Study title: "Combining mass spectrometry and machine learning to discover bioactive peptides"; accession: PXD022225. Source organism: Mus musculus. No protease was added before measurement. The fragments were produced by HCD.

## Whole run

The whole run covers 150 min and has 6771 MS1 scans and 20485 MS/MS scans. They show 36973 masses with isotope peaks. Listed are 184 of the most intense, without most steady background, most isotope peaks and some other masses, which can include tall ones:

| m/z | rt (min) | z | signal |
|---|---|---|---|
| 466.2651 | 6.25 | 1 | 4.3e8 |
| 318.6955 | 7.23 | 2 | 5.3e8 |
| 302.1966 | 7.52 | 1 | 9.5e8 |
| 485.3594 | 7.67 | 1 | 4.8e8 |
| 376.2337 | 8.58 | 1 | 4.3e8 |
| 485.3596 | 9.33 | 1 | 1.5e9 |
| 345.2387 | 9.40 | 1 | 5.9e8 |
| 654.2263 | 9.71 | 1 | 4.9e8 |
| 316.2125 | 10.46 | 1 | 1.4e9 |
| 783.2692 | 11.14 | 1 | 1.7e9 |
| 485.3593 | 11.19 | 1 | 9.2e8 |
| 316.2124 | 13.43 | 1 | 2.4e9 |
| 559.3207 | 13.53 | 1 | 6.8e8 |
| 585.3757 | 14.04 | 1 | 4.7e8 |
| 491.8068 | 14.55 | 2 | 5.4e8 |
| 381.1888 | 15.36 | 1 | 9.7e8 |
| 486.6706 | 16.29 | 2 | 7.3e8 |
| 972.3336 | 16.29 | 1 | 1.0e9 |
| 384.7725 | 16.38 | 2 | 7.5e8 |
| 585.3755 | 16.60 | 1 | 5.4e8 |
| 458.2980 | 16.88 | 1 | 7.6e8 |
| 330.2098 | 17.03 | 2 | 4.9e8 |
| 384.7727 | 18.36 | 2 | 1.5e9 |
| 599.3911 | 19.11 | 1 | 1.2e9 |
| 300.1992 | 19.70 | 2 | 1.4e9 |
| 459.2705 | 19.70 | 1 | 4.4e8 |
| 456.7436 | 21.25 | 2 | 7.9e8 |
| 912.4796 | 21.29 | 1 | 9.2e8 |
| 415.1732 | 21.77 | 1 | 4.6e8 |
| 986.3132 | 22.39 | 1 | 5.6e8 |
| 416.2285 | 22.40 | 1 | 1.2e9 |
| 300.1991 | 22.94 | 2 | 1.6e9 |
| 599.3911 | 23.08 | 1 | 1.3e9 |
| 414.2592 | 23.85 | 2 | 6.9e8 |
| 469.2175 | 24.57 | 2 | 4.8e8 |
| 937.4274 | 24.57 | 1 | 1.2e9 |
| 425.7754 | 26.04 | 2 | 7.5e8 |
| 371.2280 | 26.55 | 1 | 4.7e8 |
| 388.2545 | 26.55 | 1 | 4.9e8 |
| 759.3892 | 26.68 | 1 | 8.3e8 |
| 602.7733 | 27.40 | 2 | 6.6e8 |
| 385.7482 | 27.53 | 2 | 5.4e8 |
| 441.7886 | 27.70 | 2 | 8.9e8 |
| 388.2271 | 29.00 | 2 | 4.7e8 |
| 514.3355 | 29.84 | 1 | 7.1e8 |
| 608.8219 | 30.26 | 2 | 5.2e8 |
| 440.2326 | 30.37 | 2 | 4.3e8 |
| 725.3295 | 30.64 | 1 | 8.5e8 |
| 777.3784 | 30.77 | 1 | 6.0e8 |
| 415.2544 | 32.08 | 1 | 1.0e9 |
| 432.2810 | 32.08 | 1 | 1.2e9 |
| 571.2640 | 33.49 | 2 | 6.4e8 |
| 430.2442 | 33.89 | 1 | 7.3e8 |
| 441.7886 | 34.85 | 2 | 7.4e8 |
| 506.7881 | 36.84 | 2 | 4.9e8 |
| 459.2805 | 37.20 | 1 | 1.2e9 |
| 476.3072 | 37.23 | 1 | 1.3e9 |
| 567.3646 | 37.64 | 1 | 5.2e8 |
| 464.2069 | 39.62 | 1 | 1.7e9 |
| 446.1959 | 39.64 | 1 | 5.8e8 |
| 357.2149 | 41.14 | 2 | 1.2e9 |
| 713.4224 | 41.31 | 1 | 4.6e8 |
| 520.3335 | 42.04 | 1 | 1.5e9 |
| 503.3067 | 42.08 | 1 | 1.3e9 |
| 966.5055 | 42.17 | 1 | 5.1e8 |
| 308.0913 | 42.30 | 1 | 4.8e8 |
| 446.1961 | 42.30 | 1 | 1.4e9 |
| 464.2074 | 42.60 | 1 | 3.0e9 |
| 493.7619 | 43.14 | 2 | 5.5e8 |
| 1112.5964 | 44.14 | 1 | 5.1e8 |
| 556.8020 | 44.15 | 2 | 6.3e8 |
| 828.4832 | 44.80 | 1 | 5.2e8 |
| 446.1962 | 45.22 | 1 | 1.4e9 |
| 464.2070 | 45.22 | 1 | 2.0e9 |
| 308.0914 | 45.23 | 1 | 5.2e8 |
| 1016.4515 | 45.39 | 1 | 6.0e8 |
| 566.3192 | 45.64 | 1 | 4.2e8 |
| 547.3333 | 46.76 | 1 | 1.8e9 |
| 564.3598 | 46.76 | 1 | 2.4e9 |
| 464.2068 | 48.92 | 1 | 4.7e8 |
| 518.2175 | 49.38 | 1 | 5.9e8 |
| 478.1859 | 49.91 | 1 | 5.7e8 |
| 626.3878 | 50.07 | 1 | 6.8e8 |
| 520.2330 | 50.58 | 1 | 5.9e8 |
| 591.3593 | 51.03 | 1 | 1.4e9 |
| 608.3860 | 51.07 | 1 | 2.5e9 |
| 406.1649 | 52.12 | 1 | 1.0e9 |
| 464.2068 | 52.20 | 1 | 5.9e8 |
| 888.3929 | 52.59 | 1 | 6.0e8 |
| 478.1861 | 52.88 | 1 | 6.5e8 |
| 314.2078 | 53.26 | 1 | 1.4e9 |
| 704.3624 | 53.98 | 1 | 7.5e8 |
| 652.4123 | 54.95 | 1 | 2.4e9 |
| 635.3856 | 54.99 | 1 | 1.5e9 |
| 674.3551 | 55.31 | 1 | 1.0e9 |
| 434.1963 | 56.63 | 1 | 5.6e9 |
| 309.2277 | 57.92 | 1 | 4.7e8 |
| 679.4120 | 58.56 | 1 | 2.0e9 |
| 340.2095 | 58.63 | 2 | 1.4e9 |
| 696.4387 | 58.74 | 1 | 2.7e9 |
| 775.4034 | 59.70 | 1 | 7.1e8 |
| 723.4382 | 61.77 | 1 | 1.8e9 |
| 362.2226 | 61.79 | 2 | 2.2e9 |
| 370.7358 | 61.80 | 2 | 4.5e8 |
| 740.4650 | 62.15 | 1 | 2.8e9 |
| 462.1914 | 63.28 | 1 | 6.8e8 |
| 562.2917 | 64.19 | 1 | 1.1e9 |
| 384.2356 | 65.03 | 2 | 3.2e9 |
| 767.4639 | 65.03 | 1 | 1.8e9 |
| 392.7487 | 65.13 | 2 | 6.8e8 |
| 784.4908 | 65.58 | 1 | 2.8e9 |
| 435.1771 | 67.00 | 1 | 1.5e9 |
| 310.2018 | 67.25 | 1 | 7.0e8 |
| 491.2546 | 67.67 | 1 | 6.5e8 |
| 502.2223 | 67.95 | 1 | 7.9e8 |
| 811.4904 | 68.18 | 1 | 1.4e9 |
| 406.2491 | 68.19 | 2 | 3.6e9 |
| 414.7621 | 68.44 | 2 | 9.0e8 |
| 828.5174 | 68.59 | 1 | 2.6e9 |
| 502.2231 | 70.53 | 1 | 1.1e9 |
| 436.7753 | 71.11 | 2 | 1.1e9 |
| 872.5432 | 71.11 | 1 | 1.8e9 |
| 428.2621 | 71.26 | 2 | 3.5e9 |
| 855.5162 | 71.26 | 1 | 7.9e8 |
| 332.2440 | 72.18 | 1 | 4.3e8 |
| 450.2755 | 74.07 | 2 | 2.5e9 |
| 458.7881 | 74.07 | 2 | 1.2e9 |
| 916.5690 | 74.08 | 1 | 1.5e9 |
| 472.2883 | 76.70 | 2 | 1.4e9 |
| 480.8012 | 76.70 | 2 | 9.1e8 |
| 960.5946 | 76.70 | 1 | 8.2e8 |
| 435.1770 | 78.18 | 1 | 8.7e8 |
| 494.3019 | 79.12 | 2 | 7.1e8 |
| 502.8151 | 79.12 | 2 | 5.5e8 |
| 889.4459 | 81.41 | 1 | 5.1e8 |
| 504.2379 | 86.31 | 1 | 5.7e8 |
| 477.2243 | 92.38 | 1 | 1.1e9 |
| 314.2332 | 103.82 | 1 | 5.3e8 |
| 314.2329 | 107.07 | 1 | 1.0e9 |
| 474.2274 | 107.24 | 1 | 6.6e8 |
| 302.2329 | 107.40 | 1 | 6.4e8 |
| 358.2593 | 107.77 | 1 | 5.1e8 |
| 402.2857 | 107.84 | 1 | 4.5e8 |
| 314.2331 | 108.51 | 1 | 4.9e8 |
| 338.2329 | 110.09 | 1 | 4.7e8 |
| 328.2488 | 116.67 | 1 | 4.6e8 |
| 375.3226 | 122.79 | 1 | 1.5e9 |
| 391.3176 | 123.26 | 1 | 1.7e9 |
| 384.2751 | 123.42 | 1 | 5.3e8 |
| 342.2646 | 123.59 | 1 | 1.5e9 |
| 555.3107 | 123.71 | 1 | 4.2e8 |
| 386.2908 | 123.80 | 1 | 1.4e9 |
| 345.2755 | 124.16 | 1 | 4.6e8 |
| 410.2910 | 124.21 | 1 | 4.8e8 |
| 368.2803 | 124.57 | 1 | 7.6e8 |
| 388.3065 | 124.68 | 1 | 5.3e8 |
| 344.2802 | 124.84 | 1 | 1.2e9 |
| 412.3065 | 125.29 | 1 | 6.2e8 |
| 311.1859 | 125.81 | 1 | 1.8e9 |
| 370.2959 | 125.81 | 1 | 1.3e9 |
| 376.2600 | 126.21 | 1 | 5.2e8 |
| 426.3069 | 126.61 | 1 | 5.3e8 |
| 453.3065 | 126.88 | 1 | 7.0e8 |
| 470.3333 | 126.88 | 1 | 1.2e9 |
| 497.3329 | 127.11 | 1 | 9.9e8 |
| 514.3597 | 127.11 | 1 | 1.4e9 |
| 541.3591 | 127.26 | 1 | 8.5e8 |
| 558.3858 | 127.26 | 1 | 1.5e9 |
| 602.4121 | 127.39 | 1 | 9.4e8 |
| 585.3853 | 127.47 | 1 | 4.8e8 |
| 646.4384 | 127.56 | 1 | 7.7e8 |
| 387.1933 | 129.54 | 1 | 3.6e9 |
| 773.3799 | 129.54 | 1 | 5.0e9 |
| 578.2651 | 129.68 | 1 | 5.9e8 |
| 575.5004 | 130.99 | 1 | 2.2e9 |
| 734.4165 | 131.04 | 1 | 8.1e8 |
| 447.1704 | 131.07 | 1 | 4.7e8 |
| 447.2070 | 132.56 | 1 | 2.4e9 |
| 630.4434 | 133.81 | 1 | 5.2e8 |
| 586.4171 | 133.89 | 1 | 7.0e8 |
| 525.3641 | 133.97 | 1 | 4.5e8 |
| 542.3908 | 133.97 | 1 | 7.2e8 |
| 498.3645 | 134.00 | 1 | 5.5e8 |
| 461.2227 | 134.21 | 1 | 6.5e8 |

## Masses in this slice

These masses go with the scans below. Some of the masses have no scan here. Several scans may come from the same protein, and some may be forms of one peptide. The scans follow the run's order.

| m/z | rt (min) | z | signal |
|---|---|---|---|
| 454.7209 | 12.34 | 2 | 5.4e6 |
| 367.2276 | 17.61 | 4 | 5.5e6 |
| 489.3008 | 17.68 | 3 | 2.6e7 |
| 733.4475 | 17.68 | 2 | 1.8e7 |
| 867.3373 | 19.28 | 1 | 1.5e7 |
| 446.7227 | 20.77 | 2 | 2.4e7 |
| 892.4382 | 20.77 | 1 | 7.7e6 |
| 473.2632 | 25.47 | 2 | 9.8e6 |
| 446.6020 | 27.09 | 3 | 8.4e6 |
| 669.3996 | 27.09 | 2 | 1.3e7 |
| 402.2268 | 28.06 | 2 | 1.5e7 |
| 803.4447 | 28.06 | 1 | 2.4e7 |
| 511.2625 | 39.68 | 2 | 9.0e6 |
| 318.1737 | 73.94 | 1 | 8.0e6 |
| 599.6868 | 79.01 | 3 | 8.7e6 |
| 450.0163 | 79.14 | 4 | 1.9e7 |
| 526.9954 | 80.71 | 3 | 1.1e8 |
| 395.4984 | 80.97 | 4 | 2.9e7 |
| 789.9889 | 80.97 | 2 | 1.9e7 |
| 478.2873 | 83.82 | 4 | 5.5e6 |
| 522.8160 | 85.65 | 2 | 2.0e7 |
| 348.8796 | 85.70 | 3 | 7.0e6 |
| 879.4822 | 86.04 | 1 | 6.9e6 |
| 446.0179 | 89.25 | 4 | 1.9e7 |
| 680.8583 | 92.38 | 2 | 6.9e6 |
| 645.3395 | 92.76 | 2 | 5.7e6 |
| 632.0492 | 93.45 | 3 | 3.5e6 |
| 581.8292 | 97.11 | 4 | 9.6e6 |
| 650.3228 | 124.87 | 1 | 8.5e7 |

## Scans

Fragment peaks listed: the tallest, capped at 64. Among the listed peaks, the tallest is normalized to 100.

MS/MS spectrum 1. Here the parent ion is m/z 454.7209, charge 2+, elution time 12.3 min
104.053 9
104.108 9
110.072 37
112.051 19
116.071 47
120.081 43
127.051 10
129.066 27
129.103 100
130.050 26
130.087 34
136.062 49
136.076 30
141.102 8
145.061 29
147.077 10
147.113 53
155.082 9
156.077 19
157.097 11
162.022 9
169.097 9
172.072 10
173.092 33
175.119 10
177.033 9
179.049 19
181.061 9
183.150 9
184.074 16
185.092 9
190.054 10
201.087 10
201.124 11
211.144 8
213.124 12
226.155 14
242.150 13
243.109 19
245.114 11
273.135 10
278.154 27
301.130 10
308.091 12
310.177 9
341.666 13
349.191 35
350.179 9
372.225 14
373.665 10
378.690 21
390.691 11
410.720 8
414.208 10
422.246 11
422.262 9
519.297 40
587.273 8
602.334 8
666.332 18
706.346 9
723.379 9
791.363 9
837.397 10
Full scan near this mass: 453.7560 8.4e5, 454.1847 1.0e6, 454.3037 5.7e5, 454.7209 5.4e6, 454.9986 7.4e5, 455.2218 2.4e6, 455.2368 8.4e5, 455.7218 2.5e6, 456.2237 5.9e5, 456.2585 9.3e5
Peptide: AGNM(+15.99)GLAMK
Match confidence: 99%
Ions assigned: 147.11 (y1), 278.15 (y2), 349.19 (y3), 519.30 (y5), 666.33 (y6), 390.69 (y7(2+)), 837.40 (y8), 129.07 (b2), 243.11 (b3), 129.10 (y1-H2O), 130.09 (y1-NH3), 602.33 (y6-CH4SO), 242.15 (int. GLA), 104.05 (immonium M)

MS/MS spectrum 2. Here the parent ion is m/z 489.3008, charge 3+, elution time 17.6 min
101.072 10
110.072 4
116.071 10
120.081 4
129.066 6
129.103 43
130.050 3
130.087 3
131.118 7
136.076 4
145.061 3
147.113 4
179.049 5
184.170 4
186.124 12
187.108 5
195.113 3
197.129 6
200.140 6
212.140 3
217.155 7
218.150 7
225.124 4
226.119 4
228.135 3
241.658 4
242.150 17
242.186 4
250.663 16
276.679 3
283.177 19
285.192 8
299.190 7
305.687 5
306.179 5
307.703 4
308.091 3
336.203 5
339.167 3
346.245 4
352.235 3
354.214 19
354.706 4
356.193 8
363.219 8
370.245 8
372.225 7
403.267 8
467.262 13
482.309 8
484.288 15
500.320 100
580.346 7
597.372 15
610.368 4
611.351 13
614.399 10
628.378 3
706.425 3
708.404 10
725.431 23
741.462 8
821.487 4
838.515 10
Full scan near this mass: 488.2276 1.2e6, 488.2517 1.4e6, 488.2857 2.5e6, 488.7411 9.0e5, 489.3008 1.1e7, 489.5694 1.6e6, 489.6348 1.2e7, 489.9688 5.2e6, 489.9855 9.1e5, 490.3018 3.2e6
Peptide: KLQNLQLQPGKAK
Match confidence: 99%
Ions assigned: 147.11 (y1), 218.15 (y2), 346.25 (y3), 403.27 (y4), 500.32 (y5), 250.66 (y5(2+)), 628.38 (y6), 741.46 (y7), 242.19 (b2), 370.25 (b3), 484.29 (b4), 597.37 (b5), 299.19 (b5(2+)), 725.43 (b6), 363.22 (b6(2+)), 838.52 (b7), 129.10 (y1-H2O), 130.09 (y1-NH3), 200.14 (y2-H2O), 242.15 (y5-NH3(2+)), 611.35 (y6-NH3), 306.18 (y6-NH3(2+)), 352.24 (b3-H2O), 467.26 (b4-NH3), 580.35 (b5-NH3), 708.40 (b6-NH3), 354.21 (b6-H2O(2+)), 354.71 (b6-NH3(2+)), 821.49 (b7-NH3), 186.12 (int. GK), 226.12 (int. QP), 228.14 (int. NL), 283.18 (int. PGK), 356.19 (int. LQN), 101.07 (immonium Q)

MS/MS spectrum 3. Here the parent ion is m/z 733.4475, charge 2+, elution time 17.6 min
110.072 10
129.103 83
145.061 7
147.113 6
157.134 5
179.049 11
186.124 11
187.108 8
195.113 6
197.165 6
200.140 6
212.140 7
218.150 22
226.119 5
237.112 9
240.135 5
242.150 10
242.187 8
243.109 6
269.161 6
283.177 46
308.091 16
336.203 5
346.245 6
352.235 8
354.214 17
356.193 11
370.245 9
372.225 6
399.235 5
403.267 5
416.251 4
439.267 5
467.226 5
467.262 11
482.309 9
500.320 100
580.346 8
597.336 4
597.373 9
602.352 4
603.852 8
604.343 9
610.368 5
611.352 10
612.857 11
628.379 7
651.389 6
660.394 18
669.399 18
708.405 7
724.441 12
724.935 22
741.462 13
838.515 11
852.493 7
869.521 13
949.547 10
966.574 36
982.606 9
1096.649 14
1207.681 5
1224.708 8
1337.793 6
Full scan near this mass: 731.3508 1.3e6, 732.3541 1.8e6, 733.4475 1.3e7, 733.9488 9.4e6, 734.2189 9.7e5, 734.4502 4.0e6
Same neutral mass as scan 2, at another charge and at about the same time. Shared peaks include scan 2's b7, y1, y2, y3, y4, y5, y6 and y7.
Peptide: KLQNLQLQPGKAK
Match confidence: 99%
Ions assigned: 147.11 (y1), 218.15 (y2), 346.25 (y3), 403.27 (y4), 500.32 (y5), 628.38 (y6), 741.46 (y7), 869.52 (y8), 982.61 (y9), 1096.65 (y10), 1224.71 (y11), 612.86 (y11(2+)), 1337.79 (y12), 669.40 (y12(2+)), 242.19 (b2), 370.25 (b3), 597.37 (b5), 838.52 (b7), 966.57 (b8), 660.39 (b12(2+)), 129.10 (y1-H2O), 200.14 (y2-H2O), 611.35 (y6-NH3), 852.49 (y8-NH3), 1207.68 (y11-NH3), 604.34 (y11-NH3(2+)), 352.24 (b3-H2O), 467.26 (b4-NH3), 580.35 (b5-NH3), 708.41 (b6-NH3), 354.21 (b6-H2O(2+)), 949.55 (b8-NH3), 651.39 (b12-H2O(2+)), 724.44 (p-H2O(2+)), 724.94 (p-NH3(2+)), 186.12 (int. GK), 226.12 (int. QP), 242.15 (int. LQ), 243.11 (int. QN), 283.18 (int. PGK), 356.19 (int. LQN)

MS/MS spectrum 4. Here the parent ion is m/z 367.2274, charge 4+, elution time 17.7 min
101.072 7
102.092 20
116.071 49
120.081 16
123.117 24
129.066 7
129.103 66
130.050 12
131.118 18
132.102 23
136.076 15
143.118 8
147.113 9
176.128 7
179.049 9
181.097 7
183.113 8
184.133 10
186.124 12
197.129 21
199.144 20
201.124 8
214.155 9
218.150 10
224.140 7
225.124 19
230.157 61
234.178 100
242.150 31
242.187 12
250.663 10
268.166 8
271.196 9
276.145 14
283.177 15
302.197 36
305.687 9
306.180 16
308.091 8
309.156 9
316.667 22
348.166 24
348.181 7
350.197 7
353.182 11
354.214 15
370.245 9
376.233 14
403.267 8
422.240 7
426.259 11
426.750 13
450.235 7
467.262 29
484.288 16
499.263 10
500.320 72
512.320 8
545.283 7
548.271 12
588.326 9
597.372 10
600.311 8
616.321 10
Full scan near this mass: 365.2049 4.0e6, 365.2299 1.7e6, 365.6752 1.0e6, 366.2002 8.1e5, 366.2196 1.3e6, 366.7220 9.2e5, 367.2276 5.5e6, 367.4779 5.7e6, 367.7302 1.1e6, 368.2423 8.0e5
The same neutral mass as scan 3, at another charge and at about the same time. Shared peaks include scan 3's b2, b3, b5, y1, y2, y4 and y5.
Peptide: KLQNLQLQPGKAK
Match confidence: 99%
Ions assigned: 147.11 (y1), 218.15 (y2), 403.27 (y4), 500.32 (y5), 250.66 (y5(2+)), 242.19 (b2), 370.25 (b3), 484.29 (b4), 597.37 (b5), 129.10 (y1-H2O), 201.12 (y2-NH3), 242.15 (y5-NH3(2+)), 306.18 (y6-NH3(2+)), 426.75 (y8-NH3(2+)), 467.26 (b4-NH3), 354.21 (b6-H2O(2+)), 283.18 (int. PGK), 101.07 (immonium Q)

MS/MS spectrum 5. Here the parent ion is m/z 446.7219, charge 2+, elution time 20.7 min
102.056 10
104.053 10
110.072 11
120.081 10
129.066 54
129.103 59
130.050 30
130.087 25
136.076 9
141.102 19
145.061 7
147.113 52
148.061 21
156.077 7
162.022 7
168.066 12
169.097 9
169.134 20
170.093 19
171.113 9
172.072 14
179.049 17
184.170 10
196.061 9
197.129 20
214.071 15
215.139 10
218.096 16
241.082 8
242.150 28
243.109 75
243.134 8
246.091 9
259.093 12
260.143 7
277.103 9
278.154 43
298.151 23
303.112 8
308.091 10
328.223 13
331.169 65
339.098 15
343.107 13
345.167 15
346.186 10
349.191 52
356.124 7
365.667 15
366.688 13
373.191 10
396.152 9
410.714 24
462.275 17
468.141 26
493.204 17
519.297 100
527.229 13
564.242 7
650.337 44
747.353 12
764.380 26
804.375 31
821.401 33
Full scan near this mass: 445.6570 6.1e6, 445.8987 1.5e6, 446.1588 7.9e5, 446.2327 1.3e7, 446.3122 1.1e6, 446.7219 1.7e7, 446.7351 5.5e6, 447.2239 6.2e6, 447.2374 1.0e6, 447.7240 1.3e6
Relative to scan 1, the neutral mass is about 16.00 Da lighter. Shared peaks include that scan's b2, b3, y1, y2, y3 and y5. Shifted by that mass: scan 1's y6 to 650.34, y8 to 821.40.
Peptide: AGNMGLAMK
Match confidence: 99%
Ions assigned: 147.11 (y1), 278.15 (y2), 349.19 (y3), 462.28 (y4), 519.30 (y5), 650.34 (y6), 764.38 (y7), 821.40 (y8), 129.07 (b2), 243.11 (b3), 129.10 (y1-H2O), 130.09 (y1-NH3), 260.14 (y2-H2O), 747.35 (y7-NH3), 804.38 (y8-NH3), 527.23 (b6-NH3), 171.11 (int. GL), 172.07 (int. GN), 218.10 (int. NM-CO), 242.15 (int. GLA), 246.09 (int. NM), 303.11 (int. GNM), 373.19 (int. MGLA), 104.05 (immonium M)

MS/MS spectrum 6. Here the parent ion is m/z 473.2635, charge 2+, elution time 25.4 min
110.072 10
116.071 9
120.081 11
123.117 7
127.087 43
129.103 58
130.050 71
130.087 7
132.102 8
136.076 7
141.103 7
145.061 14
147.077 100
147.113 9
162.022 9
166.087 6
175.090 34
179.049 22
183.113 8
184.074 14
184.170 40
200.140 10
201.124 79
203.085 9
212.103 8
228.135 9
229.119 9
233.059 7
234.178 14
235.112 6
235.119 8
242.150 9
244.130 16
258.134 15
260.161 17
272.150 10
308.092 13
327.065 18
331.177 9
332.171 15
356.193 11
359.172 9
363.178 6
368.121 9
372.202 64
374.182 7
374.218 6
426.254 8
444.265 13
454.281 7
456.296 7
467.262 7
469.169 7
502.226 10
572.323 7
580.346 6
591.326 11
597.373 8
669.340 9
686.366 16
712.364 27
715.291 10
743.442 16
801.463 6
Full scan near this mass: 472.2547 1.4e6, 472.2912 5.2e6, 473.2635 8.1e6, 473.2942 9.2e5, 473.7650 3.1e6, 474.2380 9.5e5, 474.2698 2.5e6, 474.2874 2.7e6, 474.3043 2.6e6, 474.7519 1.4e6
Peptide: AMKLQNLQ
Match confidence: 99%
Ions assigned: 147.08 (y1), 260.16 (y2), 743.44 (y6), 203.09 (b2), 331.18 (b3), 444.27 (b4), 572.32 (b5), 686.37 (b6), 130.05 (y1-NH3), 242.15 (y2-H2O), 356.19 (y3-H2O), 426.25 (b4-H2O), 669.34 (b6-NH3), 175.09 (a2)

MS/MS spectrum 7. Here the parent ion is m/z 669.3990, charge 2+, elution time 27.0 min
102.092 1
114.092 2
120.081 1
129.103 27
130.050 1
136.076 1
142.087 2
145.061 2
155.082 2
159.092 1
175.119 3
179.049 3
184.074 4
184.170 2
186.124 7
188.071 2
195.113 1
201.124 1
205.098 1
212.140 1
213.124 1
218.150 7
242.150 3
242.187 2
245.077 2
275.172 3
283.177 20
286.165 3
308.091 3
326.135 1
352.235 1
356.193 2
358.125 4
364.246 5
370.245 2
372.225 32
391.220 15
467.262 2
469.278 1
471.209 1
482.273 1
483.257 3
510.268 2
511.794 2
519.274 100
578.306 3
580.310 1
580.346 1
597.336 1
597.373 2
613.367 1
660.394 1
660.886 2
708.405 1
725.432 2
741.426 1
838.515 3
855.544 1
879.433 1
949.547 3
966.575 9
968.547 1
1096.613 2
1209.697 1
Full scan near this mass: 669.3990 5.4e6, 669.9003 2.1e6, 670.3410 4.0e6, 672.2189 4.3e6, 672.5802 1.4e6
Compared with scan 3, this peptide measures about 128.10 Da lighter. Recurring here: scan 3's b2, b3, b5, b7 and b8. Shifted by that mass: that scan's y3 to 218.15 (y2 here), y4 to 275.17 (y3 here), y5 to 372.23 (y4 here), y7 to 613.37 (y6 here), y8 to 741.43 (y7 here).
Peptide: KLQNLQLQPGKA
Match confidence: 99%
Ions assigned: 218.15 (y2), 275.17 (y3), 372.23 (y4), 613.37 (y6), 741.43 (y7), 968.55 (y9), 1096.61 (y10), 1209.70 (y11), 242.19 (b2), 370.25 (b3), 597.37 (b5), 725.43 (b6), 838.52 (b7), 966.58 (b8), 201.12 (y2-NH3), 483.26 (y5-NH3), 352.24 (b3-H2O), 467.26 (b4-NH3), 580.35 (b5-NH3), 708.41 (b6-NH3), 949.55 (b8-NH3), 660.39 (p-H2O(2+)), 660.89 (p-NH3(2+)), 283.18 (int. PGK), 356.19 (int. LQN), 469.28 (int. LQNL)

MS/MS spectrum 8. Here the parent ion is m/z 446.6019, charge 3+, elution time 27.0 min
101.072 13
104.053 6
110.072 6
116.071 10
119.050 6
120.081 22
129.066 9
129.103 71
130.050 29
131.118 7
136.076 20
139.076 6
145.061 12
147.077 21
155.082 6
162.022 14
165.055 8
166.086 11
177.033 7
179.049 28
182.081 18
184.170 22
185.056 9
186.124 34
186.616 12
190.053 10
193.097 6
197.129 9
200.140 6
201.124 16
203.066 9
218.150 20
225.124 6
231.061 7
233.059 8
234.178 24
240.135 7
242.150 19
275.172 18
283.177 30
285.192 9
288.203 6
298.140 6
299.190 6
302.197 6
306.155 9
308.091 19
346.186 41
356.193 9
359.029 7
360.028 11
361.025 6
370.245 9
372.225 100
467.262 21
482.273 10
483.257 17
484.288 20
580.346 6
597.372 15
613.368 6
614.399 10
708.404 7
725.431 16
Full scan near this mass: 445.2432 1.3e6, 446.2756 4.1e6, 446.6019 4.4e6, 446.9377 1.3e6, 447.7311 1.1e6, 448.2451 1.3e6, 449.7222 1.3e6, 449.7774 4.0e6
Same neutral mass as scan 7, at another charge and at about the same time. Recurring here: scan 7's b3, b5, b6, y2, y3, y4 and y6.
Peptide: KLQNLQLQPGKA
Match confidence: 99%
Ions assigned: 218.15 (y2), 275.17 (y3), 372.23 (y4), 186.62 (y4(2+)), 613.37 (y6), 370.25 (b3), 484.29 (b4), 597.37 (b5), 299.19 (b5(2+)), 725.43 (b6), 200.14 (y2-H2O), 201.12 (y2-NH3), 483.26 (y5-NH3), 467.26 (b4-NH3), 580.35 (b5-NH3), 708.40 (b6-NH3), 283.18 (int. PGK), 356.19 (int. LQN), 101.07 (immonium Q)

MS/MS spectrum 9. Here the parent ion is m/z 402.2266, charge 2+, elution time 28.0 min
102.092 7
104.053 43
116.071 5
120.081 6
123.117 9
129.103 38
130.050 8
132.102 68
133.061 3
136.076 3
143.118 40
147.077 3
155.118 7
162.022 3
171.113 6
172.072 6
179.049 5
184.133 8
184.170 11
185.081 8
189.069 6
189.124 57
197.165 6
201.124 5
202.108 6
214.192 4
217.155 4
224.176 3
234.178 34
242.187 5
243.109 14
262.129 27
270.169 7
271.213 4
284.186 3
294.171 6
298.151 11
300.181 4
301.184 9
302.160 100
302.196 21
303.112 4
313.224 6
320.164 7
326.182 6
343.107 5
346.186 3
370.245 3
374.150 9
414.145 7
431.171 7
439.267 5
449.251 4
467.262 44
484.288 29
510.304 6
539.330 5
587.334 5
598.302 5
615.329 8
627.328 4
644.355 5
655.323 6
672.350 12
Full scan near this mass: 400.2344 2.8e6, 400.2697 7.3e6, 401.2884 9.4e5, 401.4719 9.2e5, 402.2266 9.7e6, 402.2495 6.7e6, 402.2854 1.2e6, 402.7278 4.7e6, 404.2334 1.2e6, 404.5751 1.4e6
Peptide: KIAGNMGL
Match confidence: 99%
Ions assigned: 132.10 (y1), 189.12 (y2), 320.16 (y3), 242.19 (b2), 313.22 (b3), 370.25 (b4), 484.29 (b5), 615.33 (b6), 672.35 (b7), 171.11 (y2-H2O), 224.18 (b2-H2O), 467.26 (b5-NH3), 598.30 (b6-NH3), 655.32 (b7-NH3), 214.19 (a2), 587.33 (a6), 644.36 (a7), 243.11 (int. AGN), 303.11 (int. GNM), 374.15 (int. AGNM), 104.05 (immonium M)

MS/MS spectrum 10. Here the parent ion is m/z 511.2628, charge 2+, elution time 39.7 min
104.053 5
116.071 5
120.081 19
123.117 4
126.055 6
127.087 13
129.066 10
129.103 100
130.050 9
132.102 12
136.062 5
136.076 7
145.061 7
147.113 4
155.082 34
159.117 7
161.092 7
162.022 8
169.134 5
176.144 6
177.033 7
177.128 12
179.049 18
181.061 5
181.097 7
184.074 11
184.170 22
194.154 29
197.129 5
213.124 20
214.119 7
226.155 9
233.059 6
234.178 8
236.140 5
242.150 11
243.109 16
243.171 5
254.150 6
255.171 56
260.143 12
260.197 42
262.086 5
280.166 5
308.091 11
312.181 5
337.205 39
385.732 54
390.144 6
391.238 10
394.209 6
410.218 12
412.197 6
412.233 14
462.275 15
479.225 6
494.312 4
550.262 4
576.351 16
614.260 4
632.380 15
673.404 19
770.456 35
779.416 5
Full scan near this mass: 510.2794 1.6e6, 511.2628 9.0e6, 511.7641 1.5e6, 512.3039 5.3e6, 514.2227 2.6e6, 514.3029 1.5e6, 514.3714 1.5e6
Compared with scan 1, this peptide measures about 113.08 Da heavier. Recurring here: scan 1's b2 and b3. Shifted by that mass: scan 1's y1 to 260.20 (y2 here), y2 to 391.24 (y3 here), y3 to 462.28 (y4 here), y5 to 632.38 (y6 here), y6 to 779.42 (y7 here).
Peptide: AGNM(+15.99)GLAMKL
Match confidence: 99%
Ions assigned: 132.10 (y1), 260.20 (y2), 391.24 (y3), 462.28 (y4), 632.38 (y6), 779.42 (y7), 129.07 (b2), 243.11 (b3), 390.14 (b4), 243.17 (y2-NH3), 614.26 (b7-NH3), 104.05 (immonium M)

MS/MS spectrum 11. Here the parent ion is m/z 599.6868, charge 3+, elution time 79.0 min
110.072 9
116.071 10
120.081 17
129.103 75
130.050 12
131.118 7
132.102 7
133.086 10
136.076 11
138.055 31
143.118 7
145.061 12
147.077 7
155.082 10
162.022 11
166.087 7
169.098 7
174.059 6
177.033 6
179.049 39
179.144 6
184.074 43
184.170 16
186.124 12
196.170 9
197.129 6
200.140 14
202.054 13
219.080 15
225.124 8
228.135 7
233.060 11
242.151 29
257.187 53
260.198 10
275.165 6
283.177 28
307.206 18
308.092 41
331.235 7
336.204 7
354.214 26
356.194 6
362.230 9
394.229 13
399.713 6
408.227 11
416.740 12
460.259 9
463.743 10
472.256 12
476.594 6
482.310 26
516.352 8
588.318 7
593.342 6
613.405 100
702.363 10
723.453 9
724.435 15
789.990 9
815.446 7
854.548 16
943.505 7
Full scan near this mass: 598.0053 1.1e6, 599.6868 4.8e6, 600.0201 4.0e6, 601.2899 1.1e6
Peptide: AM(+15.99)KLQNLQLQPGKAKL
Match confidence: 99%
Ions assigned: 132.10 (y1), 260.20 (y2), 331.24 (y3), 516.35 (y5), 613.41 (y6), 307.21 (y6(2+)), 854.55 (y8), 789.99 (y14(2+)), 219.08 (b2), 460.26 (b4), 588.32 (b5), 702.36 (b6), 815.45 (b7), 408.23 (b7(2+)), 943.51 (b8), 472.26 (b8(2+)), 724.44 (y7-NH3), 155.08 (b2-CH4SO), 283.18 (b3-CH4SO), 399.71 (b7-NH3(2+)), 463.74 (b8-NH3(2+)), 354.21 (int. PGKA), 356.19 (int. LQN), 482.31 (int. PGKAK)

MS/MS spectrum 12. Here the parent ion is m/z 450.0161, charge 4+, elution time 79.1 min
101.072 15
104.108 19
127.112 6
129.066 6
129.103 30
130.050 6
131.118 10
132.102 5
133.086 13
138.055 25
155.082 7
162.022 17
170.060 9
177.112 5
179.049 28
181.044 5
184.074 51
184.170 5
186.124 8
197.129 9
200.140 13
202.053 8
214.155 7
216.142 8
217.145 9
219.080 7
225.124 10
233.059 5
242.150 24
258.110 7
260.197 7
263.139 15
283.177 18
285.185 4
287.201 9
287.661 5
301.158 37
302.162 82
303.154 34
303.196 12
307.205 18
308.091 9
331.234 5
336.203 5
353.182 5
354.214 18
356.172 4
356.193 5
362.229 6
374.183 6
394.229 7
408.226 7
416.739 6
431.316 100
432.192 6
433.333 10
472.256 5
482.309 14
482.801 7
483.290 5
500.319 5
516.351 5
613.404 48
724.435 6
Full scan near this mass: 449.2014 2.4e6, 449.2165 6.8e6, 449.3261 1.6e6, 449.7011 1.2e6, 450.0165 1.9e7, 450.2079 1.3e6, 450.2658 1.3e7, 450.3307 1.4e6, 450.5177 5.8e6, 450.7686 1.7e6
Same neutral mass as scan 11, in a different charge state and at about the same time. The peaks in common include that scan's b7(2+), b8(2+), y1, y2, y3, y5, y6 and y6(2+).
Peptide: AM(+15.99)KLQNLQLQPGKAKL
Match confidence: 90%
Ions assigned: 132.10 (y1), 260.20 (y2), 331.23 (y3), 516.35 (y5), 613.40 (y6), 307.21 (y6(2+)), 219.08 (b2), 408.23 (b7(2+)), 472.26 (b8(2+)), 724.44 (y7-NH3), 483.29 (y9-NH3(2+)), 155.08 (b2-CH4SO), 283.18 (b3-CH4SO), 101.07 (immonium Q)

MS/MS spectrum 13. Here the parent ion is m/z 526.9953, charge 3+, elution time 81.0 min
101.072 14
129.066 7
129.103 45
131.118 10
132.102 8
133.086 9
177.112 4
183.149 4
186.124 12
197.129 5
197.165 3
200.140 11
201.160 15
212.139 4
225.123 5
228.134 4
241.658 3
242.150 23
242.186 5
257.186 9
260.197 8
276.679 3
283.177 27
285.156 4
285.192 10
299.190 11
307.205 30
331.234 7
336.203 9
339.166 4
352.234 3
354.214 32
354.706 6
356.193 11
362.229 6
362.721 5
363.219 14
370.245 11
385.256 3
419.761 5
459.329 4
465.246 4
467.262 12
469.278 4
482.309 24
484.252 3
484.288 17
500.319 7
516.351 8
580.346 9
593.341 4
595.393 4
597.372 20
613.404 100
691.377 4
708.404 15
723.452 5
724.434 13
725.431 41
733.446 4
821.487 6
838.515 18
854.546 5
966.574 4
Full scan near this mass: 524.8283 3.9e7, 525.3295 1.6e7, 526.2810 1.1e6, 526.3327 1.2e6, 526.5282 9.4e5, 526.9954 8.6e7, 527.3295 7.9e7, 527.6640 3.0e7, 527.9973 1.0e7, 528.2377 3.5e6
Compared with scan 2, the neutral mass is about 113.08 Da heavier. Recurring here: that scan's b2, b3, b4, b5, b5(2+), b6, b6(2+) and b7. Shifted by that mass: scan 2's y1 to 260.20 (y2 here), y2 to 331.23 (y3 here), y3 to 459.33 (y4 here), y4 to 516.35 (y5 here), y5 to 613.40 (y6 here).
Peptide: KLQNLQLQPGKAKL
Match confidence: 99%
Ions assigned: 132.10 (y1), 260.20 (y2), 331.23 (y3), 459.33 (y4), 516.35 (y5), 613.40 (y6), 307.21 (y6(2+)), 854.55 (y8), 242.19 (b2), 370.25 (b3), 484.29 (b4), 597.37 (b5), 299.19 (b5(2+)), 725.43 (b6), 363.22 (b6(2+)), 838.52 (b7), 419.76 (b7(2+)), 966.57 (b8), 724.43 (b13(2+)), 362.72 (y7-NH3(2+)), 352.23 (b3-H2O), 177.11 (b3-NH3(2+)), 467.26 (b4-NH3), 580.35 (b5-NH3), 708.40 (b6-NH3), 354.21 (b6-H2O(2+)), 354.71 (b6-NH3(2+)), 821.49 (b7-NH3), 186.12 (int. GK), 200.14 (int. KA), 228.13 (int. NL), 242.15 (int. LQ), 283.18 (int. PGK), 356.19 (int. LQN), 385.26 (int. GKAK), 469.28 (int. LQNL), 482.31 (int. PGKAK), 484.25 (int. QNLQ), 101.07 (immonium Q)

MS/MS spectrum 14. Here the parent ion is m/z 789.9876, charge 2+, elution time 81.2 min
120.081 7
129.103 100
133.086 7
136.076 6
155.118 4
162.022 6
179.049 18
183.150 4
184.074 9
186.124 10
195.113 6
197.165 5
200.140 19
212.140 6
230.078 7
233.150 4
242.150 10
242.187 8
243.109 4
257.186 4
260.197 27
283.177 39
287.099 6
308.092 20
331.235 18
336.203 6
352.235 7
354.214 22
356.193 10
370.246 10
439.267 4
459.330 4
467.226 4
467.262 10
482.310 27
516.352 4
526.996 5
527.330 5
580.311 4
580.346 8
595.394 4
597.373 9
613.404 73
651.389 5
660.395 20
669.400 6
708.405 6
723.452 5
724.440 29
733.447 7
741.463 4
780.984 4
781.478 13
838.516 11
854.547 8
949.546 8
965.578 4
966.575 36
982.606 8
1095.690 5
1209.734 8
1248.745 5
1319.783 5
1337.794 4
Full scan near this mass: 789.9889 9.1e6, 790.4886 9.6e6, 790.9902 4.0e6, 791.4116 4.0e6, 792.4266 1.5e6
Same neutral mass as scan 13, at another charge and at about the same time. Recurring here: scan 13's b8, b13(2+), y2, y3, y4, y5, y6 and y8.
Peptide: KLQNLQLQPGKAKL
Match confidence: 99%
Ions assigned: 260.20 (y2), 331.24 (y3), 459.33 (y4), 516.35 (y5), 613.40 (y6), 741.46 (y7), 854.55 (y8), 982.61 (y9), 1095.69 (y10), 1209.73 (y11), 1337.79 (y12), 669.40 (y12(2+)), 242.19 (b2), 370.25 (b3), 597.37 (b5), 838.52 (b7), 966.58 (b8), 1248.75 (b11), 1319.78 (b12), 660.40 (b12(2+)), 724.44 (b13(2+)), 965.58 (y9-NH3), 352.24 (b3-H2O), 467.26 (b4-NH3), 580.35 (b5-NH3), 708.41 (b6-NH3), 949.55 (b8-NH3), 651.39 (b12-H2O(2+)), 780.98 (p-H2O(2+)), 781.48 (p-NH3(2+)), 186.12 (int. GK), 200.14 (int. KA), 242.15 (int. LQ), 243.11 (int. QN), 283.18 (int. PGK), 354.21 (int. PGKA), 356.19 (int. LQN), 482.31 (int. PGKAK)

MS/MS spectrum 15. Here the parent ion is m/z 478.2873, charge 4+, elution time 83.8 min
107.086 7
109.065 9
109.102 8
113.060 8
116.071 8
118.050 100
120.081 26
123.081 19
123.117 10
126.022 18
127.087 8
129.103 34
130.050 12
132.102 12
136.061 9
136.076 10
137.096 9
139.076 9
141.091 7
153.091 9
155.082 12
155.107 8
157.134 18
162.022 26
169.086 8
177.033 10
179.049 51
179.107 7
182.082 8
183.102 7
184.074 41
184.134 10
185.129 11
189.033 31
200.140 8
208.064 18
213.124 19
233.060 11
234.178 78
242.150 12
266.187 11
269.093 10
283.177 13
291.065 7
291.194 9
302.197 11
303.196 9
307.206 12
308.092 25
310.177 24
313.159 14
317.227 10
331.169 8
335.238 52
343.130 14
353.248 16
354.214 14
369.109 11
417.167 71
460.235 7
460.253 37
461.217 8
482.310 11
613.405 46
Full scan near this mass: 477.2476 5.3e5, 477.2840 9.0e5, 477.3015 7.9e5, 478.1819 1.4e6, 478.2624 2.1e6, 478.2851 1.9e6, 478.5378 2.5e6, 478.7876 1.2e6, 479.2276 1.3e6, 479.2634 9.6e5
Against scan 11, the neutral mass is about 113.08 Da heavier. Recurring here: scan 11's y1, y6 and y6(2+).
Peptide: LAM(+15.99)KLQNLQLQPGKAKL
Match confidence: 90%
Ions assigned: 132.10 (y1), 613.41 (y6), 307.21 (y6(2+)), 185.13 (b2), 157.13 (a2)

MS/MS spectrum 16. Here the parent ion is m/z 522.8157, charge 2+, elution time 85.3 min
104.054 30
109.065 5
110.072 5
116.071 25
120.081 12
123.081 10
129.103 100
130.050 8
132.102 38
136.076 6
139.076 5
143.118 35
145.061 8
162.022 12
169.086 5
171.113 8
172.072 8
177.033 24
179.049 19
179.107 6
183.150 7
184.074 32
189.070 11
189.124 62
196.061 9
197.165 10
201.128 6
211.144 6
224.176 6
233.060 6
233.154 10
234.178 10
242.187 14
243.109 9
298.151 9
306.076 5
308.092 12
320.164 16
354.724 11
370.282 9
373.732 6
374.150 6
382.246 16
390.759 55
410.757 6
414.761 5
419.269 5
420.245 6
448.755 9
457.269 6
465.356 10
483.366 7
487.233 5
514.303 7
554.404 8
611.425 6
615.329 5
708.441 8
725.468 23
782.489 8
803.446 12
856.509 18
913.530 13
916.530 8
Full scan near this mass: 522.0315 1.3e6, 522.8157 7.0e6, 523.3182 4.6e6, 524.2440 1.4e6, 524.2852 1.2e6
Compared with scan 9, the neutral mass is about 241.18 Da heavier. Recurring here: that scan's b2, y1, y2 and y3. Moved by the same mass: that scan's b3 to 554.40 (b5 here), b4 to 611.43 (b6 here), b5 to 725.47 (b7 here), b6 to 856.51 (b8 here), b7 to 913.53 (b9 here).
Peptide: KLKIAGNMGL
Match confidence: 99%
Ions assigned: 132.10 (y1), 189.12 (y2), 320.16 (y3), 803.45 (y8), 916.53 (y9), 242.19 (b2), 370.28 (b3), 483.37 (b4), 554.40 (b5), 611.43 (b6), 725.47 (b7), 856.51 (b8), 913.53 (b9), 457.27 (b9(2+)), 171.11 (y2-H2O), 224.18 (b2-H2O), 465.36 (b4-H2O), 708.44 (b7-NH3), 354.72 (b7-NH3(2+)), 420.25 (b8-NH3(2+)), 448.76 (b9-NH3(2+)), 514.30 (p-NH3(2+)), 243.11 (int. AGN), 374.15 (int. AGNM), 104.05 (immonium M)

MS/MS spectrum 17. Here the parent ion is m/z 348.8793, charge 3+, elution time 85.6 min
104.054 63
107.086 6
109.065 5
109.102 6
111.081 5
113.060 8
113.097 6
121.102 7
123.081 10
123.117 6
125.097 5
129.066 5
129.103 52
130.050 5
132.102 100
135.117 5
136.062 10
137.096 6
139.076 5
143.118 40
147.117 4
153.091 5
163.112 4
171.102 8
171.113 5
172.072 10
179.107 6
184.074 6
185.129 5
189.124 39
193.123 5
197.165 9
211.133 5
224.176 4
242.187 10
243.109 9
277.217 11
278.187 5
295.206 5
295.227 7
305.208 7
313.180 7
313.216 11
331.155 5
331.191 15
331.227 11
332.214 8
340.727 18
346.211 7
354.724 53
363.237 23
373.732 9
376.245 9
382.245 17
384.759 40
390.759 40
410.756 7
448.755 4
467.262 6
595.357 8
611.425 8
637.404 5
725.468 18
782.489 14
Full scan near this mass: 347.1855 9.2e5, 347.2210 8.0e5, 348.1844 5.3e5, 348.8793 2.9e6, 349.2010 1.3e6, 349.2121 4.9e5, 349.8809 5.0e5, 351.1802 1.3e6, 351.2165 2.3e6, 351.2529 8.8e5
The same neutral mass as scan 16, in a different charge state and at about the same time. Recurring here: scan 16's b2, b6, b7, y1 and y2.
Peptide: KLKIAGNMGL
Match confidence: 99%
Ions assigned: 132.10 (y1), 189.12 (y2), 242.19 (b2), 611.43 (b6), 725.47 (b7), 363.24 (b7(2+)), 171.11 (y2-H2O), 224.18 (b2-H2O), 354.72 (b7-NH3(2+)), 448.76 (b9-NH3(2+)), 243.11 (int. AGN), 104.05 (immonium M)

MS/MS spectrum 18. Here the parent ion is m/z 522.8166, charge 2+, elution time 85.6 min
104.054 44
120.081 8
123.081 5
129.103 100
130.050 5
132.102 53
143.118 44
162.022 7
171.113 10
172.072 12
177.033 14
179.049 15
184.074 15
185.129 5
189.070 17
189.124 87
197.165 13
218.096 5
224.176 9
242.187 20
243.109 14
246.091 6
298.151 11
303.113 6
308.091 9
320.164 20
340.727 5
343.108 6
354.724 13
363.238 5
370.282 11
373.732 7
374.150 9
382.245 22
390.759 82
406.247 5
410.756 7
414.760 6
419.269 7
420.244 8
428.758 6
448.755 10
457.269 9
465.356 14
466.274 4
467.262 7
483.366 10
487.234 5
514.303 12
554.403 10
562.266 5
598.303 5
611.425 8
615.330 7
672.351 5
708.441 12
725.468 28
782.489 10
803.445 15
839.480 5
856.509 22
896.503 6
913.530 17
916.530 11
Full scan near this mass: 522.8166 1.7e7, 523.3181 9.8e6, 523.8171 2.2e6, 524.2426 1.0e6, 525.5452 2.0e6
The same precursor as scan 16 and at about the same time. Recurring here: that scan's b8, b9, b9(2+), y1, y2, y3, y8 and y9.
Peptide: KLKIAGNMGL
Match confidence: 99%
Ions assigned: 132.10 (y1), 189.12 (y2), 320.16 (y3), 562.27 (y6), 803.45 (y8), 916.53 (y9), 242.19 (b2), 370.28 (b3), 483.37 (b4), 554.40 (b5), 611.43 (b6), 725.47 (b7), 363.24 (b7(2+)), 856.51 (b8), 428.76 (b8(2+)), 913.53 (b9), 457.27 (b9(2+)), 171.11 (y2-H2O), 224.18 (b2-H2O), 465.36 (b4-H2O), 708.44 (b7-NH3), 354.72 (b7-NH3(2+)), 839.48 (b8-NH3), 420.24 (b8-NH3(2+)), 896.50 (b9-NH3), 448.76 (b9-NH3(2+)), 514.30 (p-NH3(2+)), 172.07 (int. GN), 185.13 (int. IA), 189.07 (int. MG), 218.10 (int. NM-CO), 243.11 (int. AGN), 246.09 (int. NM), 303.11 (int. GNM), 374.15 (int. AGNM), 104.05 (immonium M)

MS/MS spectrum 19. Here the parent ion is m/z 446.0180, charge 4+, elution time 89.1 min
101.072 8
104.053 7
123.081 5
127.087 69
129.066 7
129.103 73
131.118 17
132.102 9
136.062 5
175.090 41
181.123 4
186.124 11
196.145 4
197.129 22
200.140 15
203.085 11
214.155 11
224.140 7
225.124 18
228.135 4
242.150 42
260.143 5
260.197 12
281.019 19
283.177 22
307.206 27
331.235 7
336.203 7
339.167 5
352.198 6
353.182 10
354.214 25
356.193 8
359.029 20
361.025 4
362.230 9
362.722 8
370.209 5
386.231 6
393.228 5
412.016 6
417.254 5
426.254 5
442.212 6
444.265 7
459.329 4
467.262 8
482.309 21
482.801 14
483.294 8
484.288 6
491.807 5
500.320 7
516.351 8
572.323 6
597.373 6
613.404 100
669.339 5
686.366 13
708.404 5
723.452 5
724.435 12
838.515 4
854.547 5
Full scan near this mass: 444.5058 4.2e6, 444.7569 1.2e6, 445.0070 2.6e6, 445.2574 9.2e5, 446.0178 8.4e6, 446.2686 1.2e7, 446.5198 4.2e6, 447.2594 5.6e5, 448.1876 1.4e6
Relative to scan 12, this peptide measures about 15.99 Da lighter. Recurring here: scan 12's y1, y2, y3, y5, y6 and y6(2+). Shifted by that mass: scan 12's b2 to 203.09.
Peptide: AMKLQNLQLQPGKAKL
Match confidence: 99%
Ions assigned: 132.10 (y1), 260.20 (y2), 331.24 (y3), 459.33 (y4), 516.35 (y5), 613.40 (y6), 307.21 (y6(2+)), 854.55 (y8), 491.81 (y9(2+)), 203.09 (b2), 444.27 (b4), 572.32 (b5), 686.37 (b6), 724.44 (y7-NH3), 362.72 (y7-NH3(2+)), 483.29 (y9-NH3(2+)), 426.25 (b4-H2O), 669.34 (b6-NH3), 175.09 (a2), 283.18 (int. PGK), 354.21 (int. PGKA), 356.19 (int. LQN), 370.21 (int. QLQ), 467.26 (int. QLQP), 482.31 (int. PGKAK), 484.29 (int. KLQN), 101.07 (immonium Q), 104.05 (immonium M)

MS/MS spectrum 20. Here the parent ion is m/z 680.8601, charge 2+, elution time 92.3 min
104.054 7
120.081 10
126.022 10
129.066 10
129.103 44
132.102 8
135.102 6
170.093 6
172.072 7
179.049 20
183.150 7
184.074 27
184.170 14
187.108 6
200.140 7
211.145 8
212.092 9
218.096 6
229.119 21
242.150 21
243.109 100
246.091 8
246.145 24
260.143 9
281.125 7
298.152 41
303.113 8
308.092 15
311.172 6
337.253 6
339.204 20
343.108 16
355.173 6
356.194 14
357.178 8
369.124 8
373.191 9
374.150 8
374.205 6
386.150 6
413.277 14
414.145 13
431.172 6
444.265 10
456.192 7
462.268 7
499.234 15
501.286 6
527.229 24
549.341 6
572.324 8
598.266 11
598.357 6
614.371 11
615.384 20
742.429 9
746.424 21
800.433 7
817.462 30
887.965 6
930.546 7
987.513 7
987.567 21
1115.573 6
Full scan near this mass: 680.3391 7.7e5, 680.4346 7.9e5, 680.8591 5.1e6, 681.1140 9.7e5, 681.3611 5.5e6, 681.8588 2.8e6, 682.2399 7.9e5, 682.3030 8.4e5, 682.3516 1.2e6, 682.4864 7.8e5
Against scan 5, this peptide measures about 468.28 Da heavier. Shared peaks include scan 5's b2 and b3. Moved by the same mass: scan 5's y1 to 615.38 (y5 here), y2 to 746.42 (y6 here), y3 to 817.46 (y7 here), y4 to 930.55 (y8 here), y5 to 987.57 (y9 here).
Peptide: AGNMGLAMKLQNL
Match confidence: 99%
Ions assigned: 132.10 (y1), 246.15 (y2), 374.21 (y3), 615.38 (y5), 746.42 (y6), 817.46 (y7), 930.55 (y8), 987.57 (y9), 129.07 (b2), 243.11 (b3), 374.15 (b4), 431.17 (b5), 987.51 (b10), 1115.57 (b11), 229.12 (y2-NH3), 356.19 (y3-H2O), 357.18 (y3-NH3), 598.36 (y5-NH3), 800.43 (y7-NH3), 414.15 (b5-NH3), 527.23 (b6-NH3), 598.27 (b7-NH3), 172.07 (int. GN), 218.10 (int. NM-CO), 242.15 (int. LQ), 246.09 (int. NM), 260.14 (int. MK), 303.11 (int. GNM), 373.19 (int. MGLA), 444.27 (int. LAMK), 501.29 (int. MKLQ), 104.05 (immonium M)

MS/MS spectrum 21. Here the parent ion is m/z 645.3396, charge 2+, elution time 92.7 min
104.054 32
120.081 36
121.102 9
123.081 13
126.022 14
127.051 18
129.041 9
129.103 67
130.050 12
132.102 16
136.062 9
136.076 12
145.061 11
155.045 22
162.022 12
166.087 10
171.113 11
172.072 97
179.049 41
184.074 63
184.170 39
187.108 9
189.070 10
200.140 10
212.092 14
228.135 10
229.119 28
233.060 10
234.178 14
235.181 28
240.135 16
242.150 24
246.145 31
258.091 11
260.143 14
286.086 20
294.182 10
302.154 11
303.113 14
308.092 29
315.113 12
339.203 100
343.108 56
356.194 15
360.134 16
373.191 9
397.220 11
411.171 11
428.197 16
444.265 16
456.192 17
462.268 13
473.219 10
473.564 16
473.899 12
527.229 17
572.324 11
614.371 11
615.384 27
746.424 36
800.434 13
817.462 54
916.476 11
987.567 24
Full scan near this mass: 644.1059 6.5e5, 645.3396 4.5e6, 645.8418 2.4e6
Against scan 20, the neutral mass is about 71.04 Da lighter. Recurring here: that scan's y1, y2, y5, y6, y7 and y9. Moved by the same mass: scan 20's b3 to 172.07 (b2 here), b4 to 303.11 (b3 here), b5 to 360.13 (b4 here), b10 to 916.48 (b9 here).
Peptide: GNMGLAMKLQNL
Match confidence: 99%
Ions assigned: 132.10 (y1), 246.15 (y2), 615.38 (y5), 746.42 (y6), 817.46 (y7), 987.57 (y9), 172.07 (b2), 303.11 (b3), 360.13 (b4), 473.22 (b5), 916.48 (b9), 228.14 (y2-H2O), 229.12 (y2-NH3), 356.19 (y3-H2O), 800.43 (y7-NH3), 155.05 (b2-NH3), 286.09 (b3-NH3), 343.11 (b4-NH3), 456.19 (b5-NH3), 527.23 (b6-NH3), 242.15 (int. GLA), 302.15 (int. MGL), 373.19 (int. MGLA), 444.27 (int. LAMK), 104.05 (immonium M)

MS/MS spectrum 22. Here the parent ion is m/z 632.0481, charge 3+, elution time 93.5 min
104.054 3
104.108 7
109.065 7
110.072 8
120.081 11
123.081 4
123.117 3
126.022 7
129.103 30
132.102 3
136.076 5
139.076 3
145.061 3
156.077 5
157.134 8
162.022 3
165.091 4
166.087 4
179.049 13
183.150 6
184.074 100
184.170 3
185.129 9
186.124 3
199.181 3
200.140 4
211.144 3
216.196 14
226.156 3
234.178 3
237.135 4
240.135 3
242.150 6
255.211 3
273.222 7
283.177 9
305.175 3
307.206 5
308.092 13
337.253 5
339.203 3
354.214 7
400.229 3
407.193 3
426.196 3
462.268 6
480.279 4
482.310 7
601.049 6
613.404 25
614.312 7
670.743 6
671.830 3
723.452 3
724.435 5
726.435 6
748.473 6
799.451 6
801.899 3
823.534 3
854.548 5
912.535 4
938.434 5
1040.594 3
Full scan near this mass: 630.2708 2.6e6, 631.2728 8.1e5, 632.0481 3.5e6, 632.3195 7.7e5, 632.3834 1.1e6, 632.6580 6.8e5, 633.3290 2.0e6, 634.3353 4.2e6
Relative to scan 15, this peptide measures about 16.00 Da lighter. The peaks in common include that scan's b2, y1, y6 and y6(2+).
Peptide: LAMKLQNLQLQPGKAKL
Match confidence: 90%
Ions assigned: 132.10 (y1), 613.40 (y6), 307.21 (y6(2+)), 854.55 (y8), 185.13 (b2), 799.45 (b7), 400.23 (b7(2+)), 912.54 (b8), 1040.59 (b9), 724.44 (y7-NH3), 157.13 (a2), 104.05 (immonium M)

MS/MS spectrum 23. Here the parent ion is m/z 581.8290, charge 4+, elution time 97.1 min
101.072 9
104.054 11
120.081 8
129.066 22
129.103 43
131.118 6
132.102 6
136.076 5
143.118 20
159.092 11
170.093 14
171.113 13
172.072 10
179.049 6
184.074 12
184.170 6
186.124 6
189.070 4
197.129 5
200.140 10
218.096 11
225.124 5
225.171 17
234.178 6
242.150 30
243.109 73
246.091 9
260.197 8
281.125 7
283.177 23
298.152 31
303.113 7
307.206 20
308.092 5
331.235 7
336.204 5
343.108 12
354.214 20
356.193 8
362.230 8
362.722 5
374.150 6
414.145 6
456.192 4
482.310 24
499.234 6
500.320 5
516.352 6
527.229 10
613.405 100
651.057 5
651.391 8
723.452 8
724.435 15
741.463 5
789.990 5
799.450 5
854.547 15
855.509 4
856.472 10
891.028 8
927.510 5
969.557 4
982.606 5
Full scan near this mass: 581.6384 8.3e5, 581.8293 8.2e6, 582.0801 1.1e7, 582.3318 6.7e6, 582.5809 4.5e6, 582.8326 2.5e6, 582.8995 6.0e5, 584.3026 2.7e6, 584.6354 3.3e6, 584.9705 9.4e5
Compared with scan 22, the neutral mass is about 430.16 Da heavier. The peaks in common include scan 22's y1, y6, y6(2+) and y8.
Peptide: AGNMGLAMKLQNLQLQPGKAKL
Match confidence: 99%
Ions assigned: 132.10 (y1), 260.20 (y2), 331.24 (y3), 516.35 (y5), 613.41 (y6), 307.21 (y6(2+)), 741.46 (y7), 854.55 (y8), 982.61 (y9), 789.99 (y14(2+)), 855.51 (y15(2+)), 891.03 (y16(2+)), 651.06 (y18(3+)), 129.07 (b2), 243.11 (b3), 374.15 (b4), 724.44 (y7-NH3), 362.72 (y7-NH3(2+)), 414.15 (b5-NH3), 527.23 (b6-NH3), 101.07 (a2), 143.12 (int. GL-CO), 171.11 (int. GL), 172.07 (int. GN), 186.12 (int. GK), 189.07 (int. MG), 200.14 (int. KA), 218.10 (int. NM-CO), 242.15 (int. LQ), 246.09 (int. NM), 283.18 (int. PGK), 303.11 (int. GNM), 354.21 (int. PGKA), 356.19 (int. LQN), 482.31 (int. PGKAK), 104.05 (immonium M), 651.39 (y18(3+) isotope)

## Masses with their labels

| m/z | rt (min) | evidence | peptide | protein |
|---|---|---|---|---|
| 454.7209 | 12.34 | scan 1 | AGNM(+15.99)GLAMK | Scp2 |
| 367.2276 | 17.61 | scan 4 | KLQNLQLQPGKAK | Scp2 |
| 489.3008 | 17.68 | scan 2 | KLQNLQLQPGKAK | Scp2 |
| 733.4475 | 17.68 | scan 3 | KLQNLQLQPGKAK | Scp2 |
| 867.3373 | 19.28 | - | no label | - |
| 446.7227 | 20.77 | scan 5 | AGNMGLAMK | Scp2 |
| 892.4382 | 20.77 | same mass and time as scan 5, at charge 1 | AGNMGLAMK | Scp2 |
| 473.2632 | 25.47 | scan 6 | AMKLQNLQ | Scp2 |
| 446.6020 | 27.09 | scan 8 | KLQNLQLQPGKA | Scp2 |
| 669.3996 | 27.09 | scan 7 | KLQNLQLQPGKA | Scp2 |
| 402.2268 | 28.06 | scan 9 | KIAGNMGL | Scp2 |
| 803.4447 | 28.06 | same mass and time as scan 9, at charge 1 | KIAGNMGL | Scp2 |
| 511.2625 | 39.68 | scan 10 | AGNM(+15.99)GLAMKL | Scp2 |
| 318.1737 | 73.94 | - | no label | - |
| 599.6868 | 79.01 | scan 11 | AM(+15.99)KLQNLQLQPGKAKL | Scp2 |
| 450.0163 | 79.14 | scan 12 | AM(+15.99)KLQNLQLQPGKAKL | Scp2 |
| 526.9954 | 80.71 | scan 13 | KLQNLQLQPGKAKL | Scp2 |
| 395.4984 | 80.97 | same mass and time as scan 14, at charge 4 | KLQNLQLQPGKAKL | Scp2 |
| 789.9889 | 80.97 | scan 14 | KLQNLQLQPGKAKL | Scp2 |
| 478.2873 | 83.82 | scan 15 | LAM(+15.99)KLQNLQLQPGKAKL | Scp2 |
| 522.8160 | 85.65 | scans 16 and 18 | KLKIAGNMGL | Scp2 |
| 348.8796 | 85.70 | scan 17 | KLKIAGNMGL | Scp2 |
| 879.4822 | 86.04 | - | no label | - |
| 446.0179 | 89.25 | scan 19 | AMKLQNLQLQPGKAKL | Scp2 |
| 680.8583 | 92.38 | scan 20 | AGNMGLAMKLQNL | Scp2 |
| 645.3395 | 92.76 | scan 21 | GNMGLAMKLQNL | Scp2 |
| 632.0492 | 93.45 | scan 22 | LAMKLQNLQLQPGKAKL | Scp2 |
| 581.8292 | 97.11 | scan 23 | AGNMGLAMKLQNLQLQPGKAKL | Scp2 |
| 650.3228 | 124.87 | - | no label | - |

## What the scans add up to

- Scans 1, 2, 3, 4, 5, 6, 7, 8, 9, 10, 11, 12, 13, 14, 15, 16, 17, 18, 19, 20, 21, 22 and 23: 13 peptides of Sterol carrier protein 2 (Scp2, P32020). These scans cover residues 522-547 of its 547 residues.